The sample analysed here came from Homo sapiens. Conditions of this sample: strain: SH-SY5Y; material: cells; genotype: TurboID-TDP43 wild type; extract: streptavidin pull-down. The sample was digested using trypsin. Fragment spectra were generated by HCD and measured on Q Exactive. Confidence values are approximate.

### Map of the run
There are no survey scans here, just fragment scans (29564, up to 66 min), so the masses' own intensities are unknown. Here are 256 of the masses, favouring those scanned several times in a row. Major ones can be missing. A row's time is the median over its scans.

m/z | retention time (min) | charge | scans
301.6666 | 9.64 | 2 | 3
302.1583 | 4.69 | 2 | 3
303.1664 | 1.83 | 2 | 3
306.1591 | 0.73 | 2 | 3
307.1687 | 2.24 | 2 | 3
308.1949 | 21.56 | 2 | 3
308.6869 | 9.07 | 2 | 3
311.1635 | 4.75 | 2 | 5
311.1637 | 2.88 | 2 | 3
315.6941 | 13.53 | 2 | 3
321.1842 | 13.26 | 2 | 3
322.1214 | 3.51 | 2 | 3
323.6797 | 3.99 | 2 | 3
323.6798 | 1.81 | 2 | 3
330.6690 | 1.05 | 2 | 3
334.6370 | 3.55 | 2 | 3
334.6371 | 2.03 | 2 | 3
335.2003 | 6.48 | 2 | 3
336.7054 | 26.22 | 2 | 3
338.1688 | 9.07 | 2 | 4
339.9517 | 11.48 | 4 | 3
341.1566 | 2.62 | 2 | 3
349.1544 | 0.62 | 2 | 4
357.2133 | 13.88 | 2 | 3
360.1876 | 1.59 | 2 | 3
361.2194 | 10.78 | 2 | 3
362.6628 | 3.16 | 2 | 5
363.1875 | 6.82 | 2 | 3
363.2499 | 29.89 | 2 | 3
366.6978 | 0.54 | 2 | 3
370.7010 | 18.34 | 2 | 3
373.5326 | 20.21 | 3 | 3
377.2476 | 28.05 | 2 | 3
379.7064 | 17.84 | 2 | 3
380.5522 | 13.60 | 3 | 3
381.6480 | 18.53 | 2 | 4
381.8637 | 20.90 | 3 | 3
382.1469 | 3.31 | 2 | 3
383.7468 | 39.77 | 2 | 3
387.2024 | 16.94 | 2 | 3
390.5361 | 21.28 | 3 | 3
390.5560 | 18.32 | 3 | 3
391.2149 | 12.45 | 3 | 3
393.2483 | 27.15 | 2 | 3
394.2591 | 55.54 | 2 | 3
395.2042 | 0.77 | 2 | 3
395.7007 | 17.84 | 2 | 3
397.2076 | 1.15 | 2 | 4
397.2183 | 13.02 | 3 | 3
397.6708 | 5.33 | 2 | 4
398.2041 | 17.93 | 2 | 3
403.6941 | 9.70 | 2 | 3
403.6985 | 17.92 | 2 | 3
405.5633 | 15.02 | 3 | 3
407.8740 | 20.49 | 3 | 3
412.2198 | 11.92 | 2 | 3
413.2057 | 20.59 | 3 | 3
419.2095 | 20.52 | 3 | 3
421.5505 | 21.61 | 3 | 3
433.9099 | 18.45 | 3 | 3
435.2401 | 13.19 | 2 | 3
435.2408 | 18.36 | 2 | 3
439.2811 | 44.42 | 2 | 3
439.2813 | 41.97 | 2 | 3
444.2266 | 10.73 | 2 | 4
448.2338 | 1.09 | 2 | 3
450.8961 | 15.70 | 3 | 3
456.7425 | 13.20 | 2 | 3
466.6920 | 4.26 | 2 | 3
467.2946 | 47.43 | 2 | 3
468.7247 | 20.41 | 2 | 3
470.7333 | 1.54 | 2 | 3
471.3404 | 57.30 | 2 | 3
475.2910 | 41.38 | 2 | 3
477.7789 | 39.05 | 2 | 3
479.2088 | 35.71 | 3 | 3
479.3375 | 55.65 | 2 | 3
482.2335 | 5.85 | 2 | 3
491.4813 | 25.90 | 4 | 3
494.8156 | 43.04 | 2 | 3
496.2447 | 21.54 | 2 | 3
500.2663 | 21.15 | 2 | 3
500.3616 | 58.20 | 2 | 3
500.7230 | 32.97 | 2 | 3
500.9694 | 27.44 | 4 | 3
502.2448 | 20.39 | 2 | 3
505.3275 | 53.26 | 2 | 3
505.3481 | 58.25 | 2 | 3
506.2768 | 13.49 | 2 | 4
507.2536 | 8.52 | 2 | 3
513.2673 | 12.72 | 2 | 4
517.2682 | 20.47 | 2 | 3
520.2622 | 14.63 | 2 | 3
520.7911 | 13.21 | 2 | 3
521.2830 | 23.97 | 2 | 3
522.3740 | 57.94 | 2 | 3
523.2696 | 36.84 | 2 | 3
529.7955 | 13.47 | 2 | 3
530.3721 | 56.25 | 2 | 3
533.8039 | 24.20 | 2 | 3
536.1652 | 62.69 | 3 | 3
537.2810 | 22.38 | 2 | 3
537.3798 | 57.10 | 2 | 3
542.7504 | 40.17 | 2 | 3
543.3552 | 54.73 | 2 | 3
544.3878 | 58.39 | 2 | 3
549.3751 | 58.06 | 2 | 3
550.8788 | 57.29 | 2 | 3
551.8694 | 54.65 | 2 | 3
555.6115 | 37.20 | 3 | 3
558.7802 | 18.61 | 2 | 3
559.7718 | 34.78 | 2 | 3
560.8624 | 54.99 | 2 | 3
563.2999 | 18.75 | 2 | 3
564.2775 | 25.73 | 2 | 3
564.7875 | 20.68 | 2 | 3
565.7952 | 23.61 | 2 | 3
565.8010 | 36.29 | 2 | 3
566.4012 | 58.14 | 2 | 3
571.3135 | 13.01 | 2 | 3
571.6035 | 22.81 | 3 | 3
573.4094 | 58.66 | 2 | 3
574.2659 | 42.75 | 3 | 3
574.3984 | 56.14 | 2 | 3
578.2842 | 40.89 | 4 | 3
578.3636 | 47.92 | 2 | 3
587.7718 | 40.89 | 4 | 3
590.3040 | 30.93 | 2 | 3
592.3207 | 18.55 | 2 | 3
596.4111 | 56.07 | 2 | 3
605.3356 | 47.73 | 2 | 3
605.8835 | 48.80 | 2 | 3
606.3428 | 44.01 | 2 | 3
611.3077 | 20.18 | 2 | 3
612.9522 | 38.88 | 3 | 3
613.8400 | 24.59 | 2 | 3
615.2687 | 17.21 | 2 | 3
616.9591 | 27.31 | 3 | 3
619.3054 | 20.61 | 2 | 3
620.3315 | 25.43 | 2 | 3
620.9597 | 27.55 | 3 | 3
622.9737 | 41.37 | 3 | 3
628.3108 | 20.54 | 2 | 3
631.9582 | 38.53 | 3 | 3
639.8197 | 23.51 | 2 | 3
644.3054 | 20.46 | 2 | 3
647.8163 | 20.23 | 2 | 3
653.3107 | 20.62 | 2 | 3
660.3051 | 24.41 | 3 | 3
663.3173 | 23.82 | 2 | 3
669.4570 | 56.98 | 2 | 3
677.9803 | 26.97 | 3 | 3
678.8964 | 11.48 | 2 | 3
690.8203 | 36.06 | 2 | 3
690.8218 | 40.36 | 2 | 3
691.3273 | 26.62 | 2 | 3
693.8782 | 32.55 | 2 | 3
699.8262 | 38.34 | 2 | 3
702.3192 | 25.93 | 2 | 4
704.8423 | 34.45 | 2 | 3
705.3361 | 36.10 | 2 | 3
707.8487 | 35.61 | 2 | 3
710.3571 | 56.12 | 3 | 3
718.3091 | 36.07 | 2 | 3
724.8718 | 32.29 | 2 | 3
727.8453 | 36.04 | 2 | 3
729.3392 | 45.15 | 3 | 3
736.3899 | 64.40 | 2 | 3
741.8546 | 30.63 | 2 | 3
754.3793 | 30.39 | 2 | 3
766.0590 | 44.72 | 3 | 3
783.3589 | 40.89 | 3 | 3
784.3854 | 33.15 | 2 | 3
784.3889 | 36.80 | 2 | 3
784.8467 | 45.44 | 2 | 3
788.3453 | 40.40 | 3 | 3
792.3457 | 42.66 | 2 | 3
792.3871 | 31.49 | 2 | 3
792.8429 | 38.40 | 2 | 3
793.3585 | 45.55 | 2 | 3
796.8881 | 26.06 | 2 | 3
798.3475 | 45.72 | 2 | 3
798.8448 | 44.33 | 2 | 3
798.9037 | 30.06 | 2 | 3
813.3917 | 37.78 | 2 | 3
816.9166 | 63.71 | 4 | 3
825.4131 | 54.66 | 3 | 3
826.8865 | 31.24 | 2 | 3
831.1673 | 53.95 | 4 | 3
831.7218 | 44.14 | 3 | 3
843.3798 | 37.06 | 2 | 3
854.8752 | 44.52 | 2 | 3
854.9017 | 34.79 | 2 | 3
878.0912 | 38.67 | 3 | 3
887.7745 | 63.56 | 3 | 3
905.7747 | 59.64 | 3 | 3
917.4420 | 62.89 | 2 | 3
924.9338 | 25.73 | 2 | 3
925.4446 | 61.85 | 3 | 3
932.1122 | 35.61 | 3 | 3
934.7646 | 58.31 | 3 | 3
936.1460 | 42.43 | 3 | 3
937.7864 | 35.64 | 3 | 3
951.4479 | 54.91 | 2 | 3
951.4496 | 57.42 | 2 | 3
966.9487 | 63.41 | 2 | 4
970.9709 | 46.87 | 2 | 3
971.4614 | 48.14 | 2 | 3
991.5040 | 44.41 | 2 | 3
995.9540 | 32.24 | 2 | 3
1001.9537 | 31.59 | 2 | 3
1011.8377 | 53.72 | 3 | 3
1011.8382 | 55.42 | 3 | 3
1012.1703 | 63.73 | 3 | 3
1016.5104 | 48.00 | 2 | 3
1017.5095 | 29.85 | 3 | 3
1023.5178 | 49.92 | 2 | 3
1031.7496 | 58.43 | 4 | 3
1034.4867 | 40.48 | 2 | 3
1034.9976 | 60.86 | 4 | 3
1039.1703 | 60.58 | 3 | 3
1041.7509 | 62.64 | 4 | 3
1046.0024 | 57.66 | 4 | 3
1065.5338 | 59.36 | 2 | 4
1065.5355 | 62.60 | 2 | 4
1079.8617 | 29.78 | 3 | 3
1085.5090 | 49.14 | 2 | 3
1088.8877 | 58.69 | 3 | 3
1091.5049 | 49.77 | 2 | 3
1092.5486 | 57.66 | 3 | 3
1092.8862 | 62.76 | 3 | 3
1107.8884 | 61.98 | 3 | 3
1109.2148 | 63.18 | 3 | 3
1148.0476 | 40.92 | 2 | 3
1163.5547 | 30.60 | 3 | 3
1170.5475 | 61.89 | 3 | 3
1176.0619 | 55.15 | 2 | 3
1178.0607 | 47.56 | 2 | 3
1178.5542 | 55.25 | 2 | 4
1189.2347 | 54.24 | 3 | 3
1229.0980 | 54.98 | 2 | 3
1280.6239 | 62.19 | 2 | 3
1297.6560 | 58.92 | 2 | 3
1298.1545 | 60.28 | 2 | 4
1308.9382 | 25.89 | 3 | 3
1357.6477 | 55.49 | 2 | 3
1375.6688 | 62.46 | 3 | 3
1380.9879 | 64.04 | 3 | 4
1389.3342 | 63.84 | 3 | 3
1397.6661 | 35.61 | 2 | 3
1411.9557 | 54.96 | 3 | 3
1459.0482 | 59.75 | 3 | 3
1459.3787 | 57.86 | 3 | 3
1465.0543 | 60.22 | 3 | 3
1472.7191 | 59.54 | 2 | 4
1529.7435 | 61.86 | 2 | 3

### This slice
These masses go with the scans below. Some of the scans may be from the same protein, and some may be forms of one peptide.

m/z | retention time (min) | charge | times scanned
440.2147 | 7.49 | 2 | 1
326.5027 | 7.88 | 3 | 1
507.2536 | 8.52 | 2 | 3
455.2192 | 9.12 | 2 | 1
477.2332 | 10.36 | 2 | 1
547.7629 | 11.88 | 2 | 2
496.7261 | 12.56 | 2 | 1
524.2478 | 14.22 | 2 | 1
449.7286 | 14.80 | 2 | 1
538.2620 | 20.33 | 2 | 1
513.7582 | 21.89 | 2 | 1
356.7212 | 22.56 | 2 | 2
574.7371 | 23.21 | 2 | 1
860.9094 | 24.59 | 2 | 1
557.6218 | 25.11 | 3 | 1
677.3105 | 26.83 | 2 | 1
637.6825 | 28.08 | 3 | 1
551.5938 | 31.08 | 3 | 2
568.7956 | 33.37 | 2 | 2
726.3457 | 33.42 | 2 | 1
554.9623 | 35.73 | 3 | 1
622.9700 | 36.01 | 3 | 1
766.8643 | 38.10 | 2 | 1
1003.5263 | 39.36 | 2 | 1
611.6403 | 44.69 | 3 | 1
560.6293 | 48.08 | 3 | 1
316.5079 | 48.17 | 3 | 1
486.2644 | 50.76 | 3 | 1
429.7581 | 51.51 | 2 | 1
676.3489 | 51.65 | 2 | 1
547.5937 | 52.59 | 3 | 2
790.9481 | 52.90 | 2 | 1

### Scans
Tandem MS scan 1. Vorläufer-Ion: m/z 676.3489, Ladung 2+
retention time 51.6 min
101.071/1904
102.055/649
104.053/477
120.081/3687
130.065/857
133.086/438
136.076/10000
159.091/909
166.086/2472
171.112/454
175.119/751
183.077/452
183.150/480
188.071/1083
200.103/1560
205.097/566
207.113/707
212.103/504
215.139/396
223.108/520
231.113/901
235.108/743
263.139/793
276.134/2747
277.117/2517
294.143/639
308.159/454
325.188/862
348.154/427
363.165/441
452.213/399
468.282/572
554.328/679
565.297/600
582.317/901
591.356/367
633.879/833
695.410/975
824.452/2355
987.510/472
Putative peptide: NPISGLLEYAQF
Reliability: 0.99
Protein: Double-stranded RNA-specific adenosine deaminase (ADAR, P55265)
Peak identities:
101.071	imm. Q
102.055	imm. E
120.081	imm. F
136.076	imm. Y
166.086	y1
171.112	internal GL
200.103	internal AQ
207.113	internal YA-CO
212.103	b2
235.108	internal YA
276.134	y2-H2O
277.117	y2-NH3
294.143	y2
308.159	b3-NH3
325.188	b3
348.154	y3-NH3
363.165	internal YAQ
452.213	b5-NH3
468.282	internal PISGL
554.328	a6
565.297	b6-NH3
582.317	b6
695.410	b7
824.452	b8
987.510	b9

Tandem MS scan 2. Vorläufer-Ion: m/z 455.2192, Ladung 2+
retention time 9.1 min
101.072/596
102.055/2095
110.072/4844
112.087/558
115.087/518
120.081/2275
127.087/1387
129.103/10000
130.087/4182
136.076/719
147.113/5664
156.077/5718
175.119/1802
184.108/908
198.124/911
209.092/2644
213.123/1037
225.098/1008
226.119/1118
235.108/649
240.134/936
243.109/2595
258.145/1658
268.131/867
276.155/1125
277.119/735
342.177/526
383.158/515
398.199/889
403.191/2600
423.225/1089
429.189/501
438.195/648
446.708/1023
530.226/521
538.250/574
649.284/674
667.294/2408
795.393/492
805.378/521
Putative peptide: NKEDFEK
Reliability: 0.99
Protein: U2 snRNP-associated SURP motif-containing protein (U2SURP, O15042)
Peak identities:
102.055	imm. E
120.081	imm. F
129.103	y1-H2O
130.087	y1-NH3
147.113	y1
226.119	b2-NH3
235.108	b4-H2O(2+)
258.145	y2-H2O
276.155	y2
398.199	y6(2+)
423.225	y3
446.708	p-NH3(2+)
538.250	y4
649.284	y5-H2O
667.294	y5
795.393	y6

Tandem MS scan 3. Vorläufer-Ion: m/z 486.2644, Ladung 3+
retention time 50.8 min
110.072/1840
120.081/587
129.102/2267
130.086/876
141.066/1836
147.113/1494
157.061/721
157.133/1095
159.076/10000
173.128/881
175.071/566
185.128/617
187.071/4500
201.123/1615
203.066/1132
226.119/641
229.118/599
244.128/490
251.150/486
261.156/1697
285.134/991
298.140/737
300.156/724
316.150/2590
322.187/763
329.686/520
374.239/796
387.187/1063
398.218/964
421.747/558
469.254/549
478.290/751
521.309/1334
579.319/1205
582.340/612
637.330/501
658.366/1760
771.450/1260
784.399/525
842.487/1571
Putative peptide: DALSDLALHFLNK
Reliability: 0.99
Protein: T-complex protein 1 subunit delta (CCT4, P50991)
Peak identities:
110.072	imm. H
120.081	imm. F
129.102	y1-H2O
130.086	y1-NH3
147.113	y1
157.133	internal AL-CO
159.076	a2
173.128	internal LS-CO
175.071	internal SD-CO
185.128	internal AL
187.071	b2
201.123	internal LS
203.066	internal SD
229.118	internal DL
244.128	y2-NH3
251.150	internal LH
261.156	y2
285.134	internal HF
298.140	internal LSD-H2O
300.156	b3
316.150	internal LSD
322.187	internal ALH
329.686	y5(2+)
374.239	y3
387.187	b4
398.218	internal LHF
421.747	y7(2+)
469.254	internal ALHF
478.290	y8(2+)
521.309	y4
579.319	y10(2+)
658.366	y5
771.450	y6
842.487	y7

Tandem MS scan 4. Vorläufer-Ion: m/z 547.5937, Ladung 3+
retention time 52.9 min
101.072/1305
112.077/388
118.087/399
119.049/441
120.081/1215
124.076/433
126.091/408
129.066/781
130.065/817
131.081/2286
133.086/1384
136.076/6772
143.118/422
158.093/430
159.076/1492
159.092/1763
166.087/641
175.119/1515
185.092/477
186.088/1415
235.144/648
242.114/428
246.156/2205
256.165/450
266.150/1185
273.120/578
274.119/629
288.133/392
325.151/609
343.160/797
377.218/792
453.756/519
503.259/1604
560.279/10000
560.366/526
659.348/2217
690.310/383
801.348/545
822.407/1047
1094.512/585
Putative peptide: unassigned

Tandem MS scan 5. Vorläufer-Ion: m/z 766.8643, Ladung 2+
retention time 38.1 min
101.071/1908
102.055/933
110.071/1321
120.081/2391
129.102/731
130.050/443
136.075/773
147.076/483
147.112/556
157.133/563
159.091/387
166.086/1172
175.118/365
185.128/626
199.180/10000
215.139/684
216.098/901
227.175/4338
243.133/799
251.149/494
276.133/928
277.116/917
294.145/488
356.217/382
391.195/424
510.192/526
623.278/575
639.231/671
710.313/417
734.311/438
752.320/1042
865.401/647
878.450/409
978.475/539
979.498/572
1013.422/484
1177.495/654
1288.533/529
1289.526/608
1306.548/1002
Putative peptide: LLEGEDAHLSSSQF
Reliability: 0.99
Protein: Keratin, type I cytoskeletal 14 (KRT14, P02533) (or a close relative), a common contaminant
Peak identities:
101.071	imm. Q
102.055	imm. E
110.071	imm. H
120.081	imm. F
166.086	y1
199.180	a2
215.139	internal LE-CO
216.098	internal SQ
227.175	b2
243.133	internal LE
251.149	internal HL
276.133	y2-H2O
277.116	y2-NH3
294.145	y2
356.217	b3
710.313	y13(2+)
865.401	b8
978.475	b9
1177.495	y11
1288.533	y12-H2O
1289.526	y12-NH3
1306.548	y12

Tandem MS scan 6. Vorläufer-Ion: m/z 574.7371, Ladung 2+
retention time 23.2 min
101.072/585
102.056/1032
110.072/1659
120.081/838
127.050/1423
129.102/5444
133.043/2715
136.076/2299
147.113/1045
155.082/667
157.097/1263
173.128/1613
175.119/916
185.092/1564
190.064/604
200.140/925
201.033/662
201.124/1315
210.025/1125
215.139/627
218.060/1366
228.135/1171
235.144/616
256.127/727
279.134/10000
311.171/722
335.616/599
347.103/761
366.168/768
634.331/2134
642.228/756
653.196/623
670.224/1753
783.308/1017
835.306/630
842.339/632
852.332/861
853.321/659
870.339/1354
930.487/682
Putative peptide: C[Carbamidomethyl]GEEGHLSPY
Reliability: 0.99
Protein: Zinc finger CCHC domain-containing protein 3 (ZCCHC3, Q9NUD5)
Peak identities:
102.056	imm. E
110.072	imm. H
133.043	a1
136.076	imm. Y
157.097	internal SP-CO
173.128	internal LS-CO
185.092	internal SP
190.064	a2
201.124	internal LS
218.060	b2
279.134	y2
335.616	b6(2+)
347.103	b3
366.168	y3
642.228	a6
670.224	b6
783.308	b7
852.332	b8-H2O
870.339	b8

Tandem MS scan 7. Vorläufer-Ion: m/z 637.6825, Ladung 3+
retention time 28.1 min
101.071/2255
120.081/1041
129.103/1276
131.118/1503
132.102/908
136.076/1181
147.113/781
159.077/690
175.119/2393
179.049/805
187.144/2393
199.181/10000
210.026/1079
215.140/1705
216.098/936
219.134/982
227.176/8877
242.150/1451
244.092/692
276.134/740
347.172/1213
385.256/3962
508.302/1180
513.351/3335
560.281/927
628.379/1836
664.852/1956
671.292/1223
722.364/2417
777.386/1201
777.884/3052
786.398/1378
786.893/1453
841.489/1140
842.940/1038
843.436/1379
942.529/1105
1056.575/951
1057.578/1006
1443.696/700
Putative peptide: ILIQDGSQNTNVDKPLR
Reliability: 0.99
Protein: Far upstream element-binding protein 2 (KHSRP, Q92945)
Peak identities:
101.071	imm. Q
175.119	y1
199.181	a2
216.098	internal SQ
227.176	b2
242.150	internal IQ
244.092	internal QD
385.256	y3
513.351	y4
628.379	y5
664.852	y12(2+)
722.364	y13(2+)
777.386	y14-H2O(2+)
777.884	y14-NH3(2+)
786.398	y14(2+)
786.893	y14(2+)+i
841.489	y7
842.940	y15(2+)
843.436	y15(2+)+i
1056.575	y9
1057.578	y9+i

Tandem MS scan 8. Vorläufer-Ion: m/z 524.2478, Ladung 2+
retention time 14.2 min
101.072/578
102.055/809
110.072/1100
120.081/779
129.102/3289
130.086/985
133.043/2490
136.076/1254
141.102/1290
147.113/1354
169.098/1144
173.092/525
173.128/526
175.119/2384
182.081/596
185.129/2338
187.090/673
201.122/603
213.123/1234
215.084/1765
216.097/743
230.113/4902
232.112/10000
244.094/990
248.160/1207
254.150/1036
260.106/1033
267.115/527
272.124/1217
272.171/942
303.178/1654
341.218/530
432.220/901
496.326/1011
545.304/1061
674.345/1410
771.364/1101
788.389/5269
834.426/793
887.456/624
Putative peptide: C[Carbamidomethyl]VNEIEQR
Reliability: 0.99
Protein: Rac GTPase-activating protein 1 (RACGAP1, Q9H0H5)
Peak identities:
101.072	imm. Q
102.055	imm. E
133.043	a1
175.119	y1
216.097	internal NE-CO
232.112	a2
244.094	internal NE
260.106	b2
303.178	y2
432.220	y3
545.304	y4
674.345	y5
771.364	y6-NH3
788.389	y6
887.456	y7

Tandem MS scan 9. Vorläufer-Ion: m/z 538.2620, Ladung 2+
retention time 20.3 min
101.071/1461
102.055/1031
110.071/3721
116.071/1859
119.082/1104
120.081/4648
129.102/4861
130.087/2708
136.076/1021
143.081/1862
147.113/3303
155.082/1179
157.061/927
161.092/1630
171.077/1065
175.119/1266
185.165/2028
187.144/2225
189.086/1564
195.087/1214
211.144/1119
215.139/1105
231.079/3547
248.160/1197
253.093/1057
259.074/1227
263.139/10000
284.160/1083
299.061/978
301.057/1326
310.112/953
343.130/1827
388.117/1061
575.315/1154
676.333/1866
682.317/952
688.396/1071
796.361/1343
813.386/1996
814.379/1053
Putative peptide: KQEQANNPF
Reliability: 0.40
Protein: AP-3 complex subunit delta-1 (AP3D1, O14617), if the peptide is right
Peak identities:
101.071	imm. Q
102.055	imm. E
120.081	imm. F
263.139	y2
682.317	b6-NH3
796.361	b7-NH3
813.386	b7

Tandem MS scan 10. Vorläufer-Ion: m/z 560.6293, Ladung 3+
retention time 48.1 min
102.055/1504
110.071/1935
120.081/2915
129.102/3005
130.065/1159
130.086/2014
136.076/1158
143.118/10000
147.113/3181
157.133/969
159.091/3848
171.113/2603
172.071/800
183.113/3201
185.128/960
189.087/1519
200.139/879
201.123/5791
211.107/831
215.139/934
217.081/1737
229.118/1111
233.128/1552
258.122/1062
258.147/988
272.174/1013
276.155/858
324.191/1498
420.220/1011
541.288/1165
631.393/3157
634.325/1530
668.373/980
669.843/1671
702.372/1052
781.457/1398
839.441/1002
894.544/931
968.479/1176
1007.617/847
Putative peptide: EVLAWLEHNQLAEK
Reliability: 0.99
Protein: Heat shock 70 kDa protein 6 (HSPA6, P17066)
Peak identities:
102.055	a1
110.071	imm. H
129.102	y1-H2O
130.086	y1-NH3
147.113	y1
157.133	internal LA-CO
159.091	imm. W
185.128	internal LA
201.123	a2
211.107	b2-H2O
229.118	b2
258.122	internal AW
258.147	y2-H2O
276.155	y2
324.191	b3-H2O
420.220	y7(2+)
541.288	y9(2+)
634.325	y10(2+)
669.843	y11(2+)
702.372	y6
839.441	y7
968.479	y8
Likely co-fragmented peptide: AVSEGNLLLLHEALAK (3+), giving b2 171.113, y6 668.373, y7 781.457, y8 894.544, y9 1007.617

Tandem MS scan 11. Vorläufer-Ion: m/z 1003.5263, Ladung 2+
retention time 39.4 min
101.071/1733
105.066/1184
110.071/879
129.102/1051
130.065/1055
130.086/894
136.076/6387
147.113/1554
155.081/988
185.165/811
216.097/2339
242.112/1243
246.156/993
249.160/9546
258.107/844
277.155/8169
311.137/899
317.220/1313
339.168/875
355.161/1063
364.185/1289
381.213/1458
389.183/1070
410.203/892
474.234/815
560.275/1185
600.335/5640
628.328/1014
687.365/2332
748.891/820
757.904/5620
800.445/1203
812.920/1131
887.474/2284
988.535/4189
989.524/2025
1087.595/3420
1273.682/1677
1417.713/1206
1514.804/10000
Putative peptide: YISQPGSSVVTSLSPGEAVK
Reliability: 0.99
Protein: Double-strand break repair protein MRE11 (MRE11, P49959)
Peak identities:
101.071	imm. Q
129.102	y1-H2O
130.086	y1-NH3
136.076	imm. Y
147.113	y1
155.081	internal PG
216.097	internal SQ
242.112	internal PGS
249.160	a2
258.107	internal GEA
277.155	b2
317.220	y3
355.161	internal PGEA
364.185	b3
474.234	b4-H2O
600.335	y6
687.365	y7
748.891	y16-H2O(2+)
757.904	y16(2+)
800.445	y8
812.920	y17-H2O(2+)
887.474	y9
988.535	y10
1087.595	y11
1273.682	y13
1514.804	y16

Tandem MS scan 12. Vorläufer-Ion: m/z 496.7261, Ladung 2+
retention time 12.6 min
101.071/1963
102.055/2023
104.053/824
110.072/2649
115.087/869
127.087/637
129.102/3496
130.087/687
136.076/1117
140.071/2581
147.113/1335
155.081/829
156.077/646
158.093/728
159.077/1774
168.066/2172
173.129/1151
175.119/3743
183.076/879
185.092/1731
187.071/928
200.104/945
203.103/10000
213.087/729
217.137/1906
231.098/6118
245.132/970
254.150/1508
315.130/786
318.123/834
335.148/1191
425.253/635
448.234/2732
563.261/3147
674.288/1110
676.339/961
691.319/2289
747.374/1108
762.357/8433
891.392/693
Putative peptide: TEAQDLC[Carbamidomethyl]R
Reliability: 0.99
Protein: 182 kDa tankyrase-1-binding protein (TNKS1BP1, Q9C0C2)
Peak identities:
101.071	imm. Q
102.055	imm. E
158.093	y1-NH3
175.119	y1
200.104	internal AQ
203.103	a2
213.087	b2-H2O
231.098	b2
315.130	internal AQD
318.123	y2-NH3
335.148	y2
448.234	y3
563.261	y4
674.288	y5-NH3
691.319	y5
762.357	y6
891.392	y7

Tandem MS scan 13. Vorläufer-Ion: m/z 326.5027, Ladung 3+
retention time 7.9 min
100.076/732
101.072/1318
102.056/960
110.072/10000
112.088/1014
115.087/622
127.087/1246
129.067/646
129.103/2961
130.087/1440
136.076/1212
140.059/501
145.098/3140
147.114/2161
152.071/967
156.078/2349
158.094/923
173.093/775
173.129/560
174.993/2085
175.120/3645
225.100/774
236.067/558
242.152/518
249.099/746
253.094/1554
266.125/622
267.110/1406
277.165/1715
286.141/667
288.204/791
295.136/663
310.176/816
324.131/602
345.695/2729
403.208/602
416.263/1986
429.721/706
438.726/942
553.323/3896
Putative peptide: TADHHQLR
Reliability: 0.99
Protein: Plakophilin-3 (PKP3, Q9Y446)
Peak identities:
101.072	imm. Q
110.072	imm. H
112.088	imm. R-NH3
145.098	a2
158.094	y1-NH3
173.093	b2
175.120	y1
225.100	internal DH-CO
242.152	internal QL
253.094	internal DH
266.125	internal HQ
277.165	y4(2+)
288.204	y2
324.131	internal ADH
345.695	y5(2+)
403.208	y6(2+)
416.263	y3
429.721	y7-H2O(2+)
438.726	y7(2+)
553.323	y4

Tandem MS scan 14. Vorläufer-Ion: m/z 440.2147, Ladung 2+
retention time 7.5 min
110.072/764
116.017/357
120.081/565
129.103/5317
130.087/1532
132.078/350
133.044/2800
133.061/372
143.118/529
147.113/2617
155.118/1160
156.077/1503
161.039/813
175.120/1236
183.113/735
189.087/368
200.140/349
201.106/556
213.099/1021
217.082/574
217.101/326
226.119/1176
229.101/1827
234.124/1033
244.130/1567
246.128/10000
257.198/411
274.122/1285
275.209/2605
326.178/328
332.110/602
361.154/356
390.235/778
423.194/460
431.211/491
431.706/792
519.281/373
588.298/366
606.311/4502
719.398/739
Putative peptide: C[Carbamidomethyl]LSEDKK
Reliability: 0.99
Protein: Cofilin-1 (CFL1, P23528)
Peak identities:
129.103	y1-H2O
130.087	y1-NH3
133.044	a1
147.113	y1
189.087	internal SE-CO
217.082	internal SE
244.130	internal DK
246.128	a2
257.198	y2-H2O
274.122	b2
275.209	y2
332.110	internal SED
361.154	b3
390.235	y3
431.211	p-H2O(2+)
431.706	p-NH3(2+)
519.281	y4
588.298	y5-H2O
606.311	y5
719.398	y6

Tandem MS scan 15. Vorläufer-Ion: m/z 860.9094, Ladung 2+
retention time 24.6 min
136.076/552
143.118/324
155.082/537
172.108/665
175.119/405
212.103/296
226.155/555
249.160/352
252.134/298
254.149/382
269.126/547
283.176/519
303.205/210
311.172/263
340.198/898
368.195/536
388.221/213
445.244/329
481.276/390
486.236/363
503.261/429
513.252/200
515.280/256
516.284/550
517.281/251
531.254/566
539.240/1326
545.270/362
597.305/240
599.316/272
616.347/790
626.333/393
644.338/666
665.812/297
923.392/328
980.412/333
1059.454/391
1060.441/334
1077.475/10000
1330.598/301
Putative peptide: LYGGPGVPGGSSC[Carbamidomethyl]GTQAR
Reliability: 0.90
Protein: Heat shock 70 kDa protein 6 (HSPA6, P17066)
Peak identities:
136.076	imm. Y
155.082	internal GP
175.119	y1
212.103	internal GGP
249.160	a2
254.149	internal PGV
269.126	internal GGPG
311.172	internal GPGV
539.240	y11(2+)
545.270	b6
616.347	a7
626.333	b7-H2O
644.338	b7
665.812	y14(2+)
923.392	y9
980.412	y10
1059.454	y11-H2O
1060.441	y11-NH3
1077.475	y11
1330.598	y14

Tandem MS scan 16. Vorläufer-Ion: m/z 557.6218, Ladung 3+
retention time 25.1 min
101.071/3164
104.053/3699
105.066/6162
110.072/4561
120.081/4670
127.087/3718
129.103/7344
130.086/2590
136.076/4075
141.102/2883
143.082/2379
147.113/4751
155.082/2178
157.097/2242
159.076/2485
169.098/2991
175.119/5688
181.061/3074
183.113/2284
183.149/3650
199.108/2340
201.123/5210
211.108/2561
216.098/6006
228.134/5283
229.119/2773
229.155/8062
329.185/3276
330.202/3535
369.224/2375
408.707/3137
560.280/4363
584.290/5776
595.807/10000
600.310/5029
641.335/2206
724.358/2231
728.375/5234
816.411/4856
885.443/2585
Putative peptide: SQPPAPPHQNTFPPR
Reliability: 0.35
Protein: Far upstream element-binding protein 3 (FUBP3, Q96I24), if the peptide is right
Peak identities:
101.071	imm. Q
110.072	imm. H
120.081	imm. F
175.119	y1
216.098	b2
369.224	y3
560.280	b6-H2O
595.807	y10(2+)
600.310	y5-NH3
728.375	y13(2+)

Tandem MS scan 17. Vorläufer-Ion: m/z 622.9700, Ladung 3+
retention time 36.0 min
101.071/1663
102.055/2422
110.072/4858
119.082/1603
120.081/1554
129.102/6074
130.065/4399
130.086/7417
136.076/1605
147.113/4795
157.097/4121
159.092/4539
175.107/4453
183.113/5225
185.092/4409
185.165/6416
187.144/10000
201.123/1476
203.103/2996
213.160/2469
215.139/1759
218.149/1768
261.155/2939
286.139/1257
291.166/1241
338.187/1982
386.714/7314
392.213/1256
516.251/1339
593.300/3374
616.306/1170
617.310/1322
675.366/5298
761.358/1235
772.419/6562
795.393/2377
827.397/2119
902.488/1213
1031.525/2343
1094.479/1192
Putative peptide: SPDGAHLTWEPPSVTSGK as its M+1 isotope
Reliability: 0.90
Protein: Host cell factor 1 (HCFC1, P51610)
Peak identities:
102.055	imm. E
110.072	imm. H
129.102	y1-H2O
130.086	y1-NH3
147.113	y1
157.097	a2
159.092	imm. W
183.113	internal VT-H2O
185.092	b2
187.144	internal LT-CO
201.123	internal VT
215.139	internal LT
291.166	y3
338.187	y7(2+)
386.714	y8(2+)
392.213	y4
675.366	y7
761.358	b8-H2O
772.419	y8

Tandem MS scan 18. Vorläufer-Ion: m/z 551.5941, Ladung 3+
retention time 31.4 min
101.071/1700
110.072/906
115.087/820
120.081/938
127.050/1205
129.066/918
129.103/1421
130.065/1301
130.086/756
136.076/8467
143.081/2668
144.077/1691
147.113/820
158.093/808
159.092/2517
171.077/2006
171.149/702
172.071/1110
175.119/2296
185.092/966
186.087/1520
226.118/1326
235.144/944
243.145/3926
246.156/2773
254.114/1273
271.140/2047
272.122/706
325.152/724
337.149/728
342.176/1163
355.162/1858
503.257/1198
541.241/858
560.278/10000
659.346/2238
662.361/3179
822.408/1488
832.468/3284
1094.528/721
Putative peptide: unassigned

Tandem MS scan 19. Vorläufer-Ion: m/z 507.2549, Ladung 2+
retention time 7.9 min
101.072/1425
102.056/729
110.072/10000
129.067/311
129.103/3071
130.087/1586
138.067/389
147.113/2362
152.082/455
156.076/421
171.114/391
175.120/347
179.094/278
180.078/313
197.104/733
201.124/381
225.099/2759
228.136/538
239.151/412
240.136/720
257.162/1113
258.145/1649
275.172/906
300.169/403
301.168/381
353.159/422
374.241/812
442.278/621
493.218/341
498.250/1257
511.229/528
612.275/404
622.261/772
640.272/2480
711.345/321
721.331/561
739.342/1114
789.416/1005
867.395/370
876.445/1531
Putative peptide: HSGASAEVQK
Reliability: 0.99
Protein: DnaJ homolog subfamily C member 7 (DNAJC7, Q99615)
Peak identities:
101.072	imm. Q
102.056	imm. E
110.072	imm. H
129.067	internal GA
129.103	y1-H2O
130.087	y1-NH3
147.113	y1
197.104	a2
225.099	b2
228.136	internal VQ
257.162	y2-H2O
258.145	y2-NH3
275.172	y2
353.159	b4
374.241	y3
493.218	b6-H2O
498.250	p-H2O(2+)
511.229	b6
612.275	a7
622.261	b7-H2O
640.272	b7
711.345	a8
721.331	b8-H2O
739.342	b8
789.416	y8
867.395	b9
876.445	y9

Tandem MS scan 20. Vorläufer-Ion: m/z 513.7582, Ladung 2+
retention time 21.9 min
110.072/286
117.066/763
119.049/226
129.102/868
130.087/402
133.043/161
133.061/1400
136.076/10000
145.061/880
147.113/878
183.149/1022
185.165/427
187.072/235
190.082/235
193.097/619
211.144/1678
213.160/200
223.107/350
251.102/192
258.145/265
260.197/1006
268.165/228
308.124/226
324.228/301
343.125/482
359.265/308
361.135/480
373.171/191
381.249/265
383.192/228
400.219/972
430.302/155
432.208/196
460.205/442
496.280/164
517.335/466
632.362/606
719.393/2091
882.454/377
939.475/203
Putative peptide: SGYSDSAVLK
Reliability: 0.99
Protein: Matrin-3 (MATR3, P43243)
Peak identities:
117.066	a2
129.102	y1-H2O
130.087	y1-NH3
136.076	imm. Y
145.061	b2
147.113	y1
185.165	internal VL-CO
213.160	internal VL
223.107	internal YS-CO
251.102	internal YS
258.145	internal SAV
260.197	y2
308.124	b3
359.265	y3
361.135	internal SDSA
373.171	internal DSAV
430.302	y4
517.335	y5
632.362	y6
719.393	y7
882.454	y8
939.475	y9

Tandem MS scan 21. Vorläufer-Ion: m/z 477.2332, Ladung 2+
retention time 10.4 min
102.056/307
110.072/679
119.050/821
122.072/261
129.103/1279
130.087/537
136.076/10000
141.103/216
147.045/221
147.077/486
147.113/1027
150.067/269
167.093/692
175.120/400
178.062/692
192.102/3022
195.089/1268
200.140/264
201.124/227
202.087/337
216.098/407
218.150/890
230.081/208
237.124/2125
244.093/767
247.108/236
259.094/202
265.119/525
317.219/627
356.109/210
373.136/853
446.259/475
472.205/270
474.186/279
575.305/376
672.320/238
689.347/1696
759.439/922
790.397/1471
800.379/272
Putative peptide: YTNEEVAK
Reliability: 0.99
Protein: Matrin-3 (MATR3, P43243)
Peak identities:
102.056	imm. E
129.103	y1-H2O
130.087	y1-NH3
136.076	imm. Y
147.113	y1
200.140	y2-H2O
201.124	y2-NH3
216.098	internal TN
218.150	y2
237.124	a2
244.093	internal NE
247.108	b2-H2O
259.094	internal EE
265.119	b2
317.219	y3
373.136	internal NEE
446.259	y4
472.205	internal NEEV
474.186	internal TNEE
575.305	y5
672.320	y6-NH3
689.347	y6
790.397	y7

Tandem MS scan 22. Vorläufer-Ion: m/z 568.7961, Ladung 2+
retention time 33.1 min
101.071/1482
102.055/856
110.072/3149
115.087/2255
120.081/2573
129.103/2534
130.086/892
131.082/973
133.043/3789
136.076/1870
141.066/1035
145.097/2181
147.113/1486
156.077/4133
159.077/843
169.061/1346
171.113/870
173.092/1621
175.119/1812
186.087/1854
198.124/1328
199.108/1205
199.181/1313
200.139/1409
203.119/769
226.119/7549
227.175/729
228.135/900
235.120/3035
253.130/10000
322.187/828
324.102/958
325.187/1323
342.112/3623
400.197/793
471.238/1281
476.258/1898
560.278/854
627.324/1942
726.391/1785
Putative peptide: ANPQVGVAFPH
Reliability: 0.99
Protein: X-ray repair cross-complementing protein 5 (XRCC5, P13010)
Peak identities:
101.071	imm. Q
110.072	imm. H
120.081	imm. F
156.077	y1
169.061	b2-NH3
186.087	b2
228.135	internal GVA
235.120	y2-H2O
253.130	y2
325.187	internal PQV
400.197	y3
471.238	y4
476.258	y9(2+)
560.278	p-NH3(2+)
627.324	y6
726.391	y7

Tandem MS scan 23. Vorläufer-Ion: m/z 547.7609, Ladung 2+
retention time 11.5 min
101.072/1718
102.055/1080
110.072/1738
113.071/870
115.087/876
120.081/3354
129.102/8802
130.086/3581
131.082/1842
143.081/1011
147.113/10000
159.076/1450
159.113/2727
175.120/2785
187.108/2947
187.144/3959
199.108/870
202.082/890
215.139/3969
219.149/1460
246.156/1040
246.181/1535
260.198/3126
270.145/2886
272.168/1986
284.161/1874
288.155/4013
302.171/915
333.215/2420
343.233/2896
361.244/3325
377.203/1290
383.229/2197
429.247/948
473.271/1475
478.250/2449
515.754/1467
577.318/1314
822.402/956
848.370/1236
Putative peptide: ASNNMVTTEK
Reliability: 0.99
Protein: Double-stranded RNA-specific adenosine deaminase (ADAR, P55265)
Peak identities:
102.055	imm. E
129.102	y1-H2O
130.086	y1-NH3
131.082	a2
147.113	y1
159.076	b2
284.161	internal VTT-H2O
302.171	internal VTT
377.203	y3
478.250	y4
577.318	y5
822.402	y7

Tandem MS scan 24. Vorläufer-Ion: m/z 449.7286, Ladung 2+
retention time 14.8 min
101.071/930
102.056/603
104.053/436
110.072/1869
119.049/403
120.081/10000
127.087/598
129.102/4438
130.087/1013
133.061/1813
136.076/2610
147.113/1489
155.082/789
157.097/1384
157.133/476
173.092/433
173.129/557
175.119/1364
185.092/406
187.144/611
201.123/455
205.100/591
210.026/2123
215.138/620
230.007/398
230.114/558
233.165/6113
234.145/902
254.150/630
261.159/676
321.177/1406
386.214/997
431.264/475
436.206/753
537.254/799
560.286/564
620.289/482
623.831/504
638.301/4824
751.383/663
Putative peptide: FITTDSSK
Reliability: 0.99
Protein: Lysine-specific demethylase 3B (KDM3B, Q7LBC6)
Peak identities:
120.081	imm. F
129.102	y1-H2O
130.087	y1-NH3
147.113	y1
187.144	internal IT-CO
215.138	internal IT
233.165	a2
234.145	y2
261.159	b2
321.177	y3
436.206	y4
537.254	y5
620.289	y6-H2O
638.301	y6
751.383	y7

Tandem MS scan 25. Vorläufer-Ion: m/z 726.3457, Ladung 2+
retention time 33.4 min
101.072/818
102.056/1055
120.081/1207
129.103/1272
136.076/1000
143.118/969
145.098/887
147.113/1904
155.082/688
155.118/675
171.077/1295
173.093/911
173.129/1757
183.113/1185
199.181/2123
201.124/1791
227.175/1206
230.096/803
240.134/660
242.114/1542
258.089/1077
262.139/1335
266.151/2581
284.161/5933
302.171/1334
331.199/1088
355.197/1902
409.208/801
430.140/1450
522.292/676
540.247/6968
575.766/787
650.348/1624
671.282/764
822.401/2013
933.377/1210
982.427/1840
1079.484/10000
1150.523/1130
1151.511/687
Putative peptide: ISTAPC[Carbamidomethyl]GDGALFDK
Reliability: 0.99
Protein: Double-stranded RNA-specific adenosine deaminase (ADAR, P55265)
Peak identities:
120.081	imm. F
129.103	y1-H2O
145.098	internal TA-CO
147.113	y1
155.082	internal TA-H2O
173.093	internal TA
173.129	a2
183.113	b2-H2O
201.124	b2
230.096	internal PC[Carbamidomethyl]-CO
258.089	internal PC[Carbamidomethyl]
262.139	y2
284.161	b3-H2O
302.171	b3
355.197	b4-H2O
409.208	y3
430.140	internal PC[Carbamidomethyl]GD
522.292	y4
540.247	y10(2+)
575.766	y11(2+)
650.348	y6
822.401	y8
982.427	y9
1079.484	y10
1150.523	y11

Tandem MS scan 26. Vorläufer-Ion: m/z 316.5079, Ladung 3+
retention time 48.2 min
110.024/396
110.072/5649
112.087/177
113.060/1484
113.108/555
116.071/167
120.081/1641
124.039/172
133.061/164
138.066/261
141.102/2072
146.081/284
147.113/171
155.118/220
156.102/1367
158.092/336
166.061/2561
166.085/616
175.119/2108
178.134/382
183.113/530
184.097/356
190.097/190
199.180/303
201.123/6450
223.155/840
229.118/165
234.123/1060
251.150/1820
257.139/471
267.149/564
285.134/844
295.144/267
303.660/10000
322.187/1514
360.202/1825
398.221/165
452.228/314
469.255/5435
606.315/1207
Putative peptide: DIIHFFR
Reliability: 0.99
Protein: Double-strand break repair protein MRE11 (MRE11, P49959)
Peak identities:
110.072	imm. H
112.087	imm. R-NH3
120.081	imm. F
158.092	y1-NH3
175.119	y1
201.123	a2
223.155	internal IH-CO
229.118	b2
251.150	internal IH
257.139	internal HF-CO
285.134	internal HF
295.144	y4-NH3(2+)
303.660	y4(2+)
322.187	y2
360.202	y5(2+)
398.221	internal IHF
452.228	y3-NH3
469.255	y3
606.315	y4

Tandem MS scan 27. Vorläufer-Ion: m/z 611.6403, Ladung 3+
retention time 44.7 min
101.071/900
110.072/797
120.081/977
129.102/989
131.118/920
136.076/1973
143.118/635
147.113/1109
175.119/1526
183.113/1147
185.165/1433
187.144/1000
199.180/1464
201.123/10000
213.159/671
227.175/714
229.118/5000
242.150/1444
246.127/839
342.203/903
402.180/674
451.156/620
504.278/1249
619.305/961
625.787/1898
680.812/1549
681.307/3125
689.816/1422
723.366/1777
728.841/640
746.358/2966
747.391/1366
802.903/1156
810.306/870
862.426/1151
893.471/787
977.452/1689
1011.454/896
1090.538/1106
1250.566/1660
Putative peptide: DLILQC[Carbamidomethyl]LDDKDESIR
Reliability: 0.99
Protein: AP-3 complex subunit delta-1 (AP3D1, O14617)
Peak identities:
101.071	imm. Q
175.119	y1
199.180	internal LI-CO
201.123	a2
227.175	internal LI
229.118	b2
242.150	internal LQ
342.203	b3
402.180	internal LQC[Carbamidomethyl]
504.278	y4
619.305	y5
625.787	y10(2+)
680.812	y11-H2O(2+)
681.307	y11-NH3(2+)
689.816	y11(2+)
746.358	y12(2+)
747.391	y6
802.903	y13(2+)
862.426	y7
977.452	y8
1090.538	y9
1250.566	y10

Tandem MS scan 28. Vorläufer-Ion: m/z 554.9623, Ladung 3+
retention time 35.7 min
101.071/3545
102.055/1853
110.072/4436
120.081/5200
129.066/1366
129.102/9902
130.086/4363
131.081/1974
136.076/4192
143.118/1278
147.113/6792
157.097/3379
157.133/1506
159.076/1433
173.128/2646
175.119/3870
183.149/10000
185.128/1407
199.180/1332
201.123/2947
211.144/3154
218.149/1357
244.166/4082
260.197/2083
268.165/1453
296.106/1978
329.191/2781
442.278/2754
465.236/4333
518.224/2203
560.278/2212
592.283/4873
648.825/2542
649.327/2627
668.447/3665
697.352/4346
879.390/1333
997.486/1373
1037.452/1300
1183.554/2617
Putative peptide: VGIPIGEGAHDEEVLK
Reliability: 0.90
Protein: Lysine-specific demethylase 3B (KDM3B, Q7LBC6)
Peak identities:
102.055	imm. E
110.072	imm. H
129.102	a2
130.086	y1-NH3
147.113	y1
157.097	b2
260.197	y2
268.165	internal GIP
465.236	y13(3+)
592.283	y11(2+)
648.825	y12(2+)
649.327	y12(2+)+i
697.352	y13(2+)
997.486	y9
1183.554	y11

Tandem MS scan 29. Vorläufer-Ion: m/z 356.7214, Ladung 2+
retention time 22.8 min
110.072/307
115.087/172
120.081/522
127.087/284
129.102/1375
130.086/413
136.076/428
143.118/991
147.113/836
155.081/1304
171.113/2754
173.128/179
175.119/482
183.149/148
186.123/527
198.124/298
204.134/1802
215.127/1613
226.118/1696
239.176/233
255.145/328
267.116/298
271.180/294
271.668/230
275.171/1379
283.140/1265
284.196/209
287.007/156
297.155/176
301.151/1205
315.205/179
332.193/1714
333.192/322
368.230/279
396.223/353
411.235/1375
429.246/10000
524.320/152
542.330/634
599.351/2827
Putative peptide: IGLPGAGK
Reliability: 0.98
Protein: Heterogeneous nuclear ribonucleoprotein U (HNRNPU, Q00839) (or a close relative)
Peak identities:
127.087	internal PG-CO
129.102	y1-H2O
130.086	y1-NH3
143.118	a2
147.113	y1
155.081	internal PG
171.113	b2
186.123	y2-H2O
204.134	y2
215.127	y5(2+)
226.118	internal PGA
271.668	y6(2+)
275.171	y3
283.140	internal PGAG
284.196	b3
332.193	y4
429.246	y5
542.330	y6
599.351	y7

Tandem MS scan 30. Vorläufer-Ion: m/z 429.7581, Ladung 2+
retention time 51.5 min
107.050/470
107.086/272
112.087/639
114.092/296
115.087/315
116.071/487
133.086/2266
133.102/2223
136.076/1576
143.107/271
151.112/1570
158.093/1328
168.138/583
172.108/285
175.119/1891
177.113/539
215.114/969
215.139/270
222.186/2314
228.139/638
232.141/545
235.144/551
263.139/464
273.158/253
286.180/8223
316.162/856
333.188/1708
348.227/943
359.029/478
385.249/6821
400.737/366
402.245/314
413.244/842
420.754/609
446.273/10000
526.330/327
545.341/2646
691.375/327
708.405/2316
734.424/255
Putative peptide: LEAVLASR
Reliability: 0.85
Protein: Nucleolar complex protein 4 homolog (NOC4L, Q9BVI4)
Peak identities:
112.087	imm. R-NH3
158.093	y1-NH3
175.119	y1
215.139	a2
316.162	y3-NH3
333.188	y3
413.244	b4
420.754	p-H2O(2+)
446.273	y4
526.330	b5
545.341	y5

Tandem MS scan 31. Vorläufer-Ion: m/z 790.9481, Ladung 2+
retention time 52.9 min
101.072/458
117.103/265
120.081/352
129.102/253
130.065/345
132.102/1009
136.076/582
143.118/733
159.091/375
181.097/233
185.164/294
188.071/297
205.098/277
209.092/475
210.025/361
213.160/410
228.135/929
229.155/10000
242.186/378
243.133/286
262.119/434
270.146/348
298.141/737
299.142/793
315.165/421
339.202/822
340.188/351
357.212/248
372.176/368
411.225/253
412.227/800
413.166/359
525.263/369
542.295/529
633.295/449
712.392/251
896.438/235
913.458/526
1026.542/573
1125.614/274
Putative peptide: GGISNILEELVVQPL
Reliability: 0.99
Protein: T-complex protein 1 subunit delta (CCT4, P50991)
Peak identities:
101.072	imm. Q
132.102	y1
185.164	internal LV-CO
213.160	internal LV
228.135	b3
229.155	y2
243.133	internal LE
315.165	b4
339.202	y3-H2O
340.188	y3-NH3
357.212	y3
372.176	internal LEE
525.263	b6-NH3
542.295	b6
896.438	b9-NH3
913.458	b9
1026.542	b10
1125.614	b11

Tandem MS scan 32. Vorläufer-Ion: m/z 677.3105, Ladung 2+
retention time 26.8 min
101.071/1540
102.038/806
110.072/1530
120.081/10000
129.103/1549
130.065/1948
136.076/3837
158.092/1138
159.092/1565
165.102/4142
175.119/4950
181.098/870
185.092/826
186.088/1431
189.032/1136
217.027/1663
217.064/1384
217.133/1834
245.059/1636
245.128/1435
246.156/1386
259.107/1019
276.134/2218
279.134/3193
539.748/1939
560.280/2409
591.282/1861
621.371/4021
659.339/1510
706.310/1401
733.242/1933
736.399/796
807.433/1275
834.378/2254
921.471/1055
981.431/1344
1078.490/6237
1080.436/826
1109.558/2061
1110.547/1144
Putative peptide: M[Oxidation]D[Dehydrated]STNADALYVR
Reliability: 0.90
Protein: DnaJ homolog subfamily C member 7 (DNAJC7, Q99615)
Peak identities:
136.076	imm. Y
158.092	y1-NH3
175.119	y1
217.064	a2
245.059	b2
621.371	y5
733.242	b7
736.399	y6
807.433	y7
921.471	y8
1080.436	b10
1109.558	y10

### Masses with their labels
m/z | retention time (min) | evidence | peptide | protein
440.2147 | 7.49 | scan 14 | C[Carbamidomethyl]LSEDKK | CFL1
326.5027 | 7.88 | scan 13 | TADHHQLR | PKP3
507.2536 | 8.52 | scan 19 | HSGASAEVQK | DNAJC7
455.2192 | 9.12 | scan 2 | NKEDFEK | U2SURP
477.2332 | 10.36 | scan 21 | YTNEEVAK | MATR3
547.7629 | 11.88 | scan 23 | ASNNMVTTEK | ADAR
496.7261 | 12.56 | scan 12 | TEAQDLC[Carbamidomethyl]R | TNKS1BP1
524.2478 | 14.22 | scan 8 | C[Carbamidomethyl]VNEIEQR | RACGAP1
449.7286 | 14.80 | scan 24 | FITTDSSK | KDM3B
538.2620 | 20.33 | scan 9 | KQEQANNPF (only a guess) | AP3D1, if the peptide is right
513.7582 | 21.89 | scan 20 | SGYSDSAVLK | MATR3
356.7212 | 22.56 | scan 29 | IGLPGAGK | HNRNPU (or a close relative)
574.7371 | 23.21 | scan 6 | C[Carbamidomethyl]GEEGHLSPY | ZCCHC3
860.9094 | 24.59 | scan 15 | LYGGPGVPGGSSC[Carbamidomethyl]GTQAR | HSPA6
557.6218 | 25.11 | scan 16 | SQPPAPPHQNTFPPR (only a guess) | FUBP3, if the peptide is right
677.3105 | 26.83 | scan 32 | M[Oxidation]D[Dehydrated]STNADALYVR | DNAJC7
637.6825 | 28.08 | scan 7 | ILIQDGSQNTNVDKPLR | KHSRP
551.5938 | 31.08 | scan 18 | no label | -
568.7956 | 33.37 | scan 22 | ANPQVGVAFPH | XRCC5
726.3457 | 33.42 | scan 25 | ISTAPC[Carbamidomethyl]GDGALFDK | ADAR
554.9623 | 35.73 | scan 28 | VGIPIGEGAHDEEVLK | KDM3B
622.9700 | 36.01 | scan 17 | SPDGAHLTWEPPSVTSGK as its M+1 isotope | HCFC1
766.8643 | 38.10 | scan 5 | LLEGEDAHLSSSQF | KRT14 (or a close relative), a contaminant
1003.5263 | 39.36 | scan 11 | YISQPGSSVVTSLSPGEAVK | MRE11
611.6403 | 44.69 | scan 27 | DLILQC[Carbamidomethyl]LDDKDESIR | AP3D1
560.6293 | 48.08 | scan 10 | EVLAWLEHNQLAEK | HSPA6
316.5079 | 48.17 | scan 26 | DIIHFFR | MRE11
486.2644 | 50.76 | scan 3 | DALSDLALHFLNK | CCT4
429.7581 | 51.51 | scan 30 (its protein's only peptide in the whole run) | LEAVLASR | NOC4L (rests on one peptide)
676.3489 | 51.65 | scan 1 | NPISGLLEYAQF | ADAR
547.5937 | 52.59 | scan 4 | no label | -
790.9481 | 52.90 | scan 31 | GGISNILEELVVQPL | CCT4

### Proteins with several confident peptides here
- Scans 1, 23 and 25: 3 peptides of Double-stranded RNA-specific adenosine deaminase (ADAR, P55265). These scans cover residues 399-408, 503-514 and 961-974 of its 1226 residues.
- Scans 3 and 31: 2 peptides of T-complex protein 1 subunit delta (CCT4, P50991). These scans cover residues 307-319 and 498-512 of its 539 residues.
- Scans 10 and 15: 2 peptides of Heat shock 70 kDa protein 6 (HSPA6, P17066). These scans cover residues 578-591 and 612-629 of its 643 residues.
- Scans 11 and 26: 2 peptides of Double-strand break repair protein MRE11 (MRE11, P49959). These scans cover residues 262-281 and 394-400 of its 708 residues.
- Scans 19 and 32: 2 peptides of DnaJ homolog subfamily C member 7 (DNAJC7, Q99615). These scans cover residues 205-216 and 413-422 of its 494 residues.
- Scans 20 and 21: 2 peptides of Matrin-3 (MATR3, P43243). These scans cover residues 506-515 and 810-817 of its 847 residues.
- Scans 24 and 28: 2 peptides of Lysine-specific demethylase 3B (KDM3B, Q7LBC6). These scans cover residues 693-700 and 1573-1588 of its 1761 residues.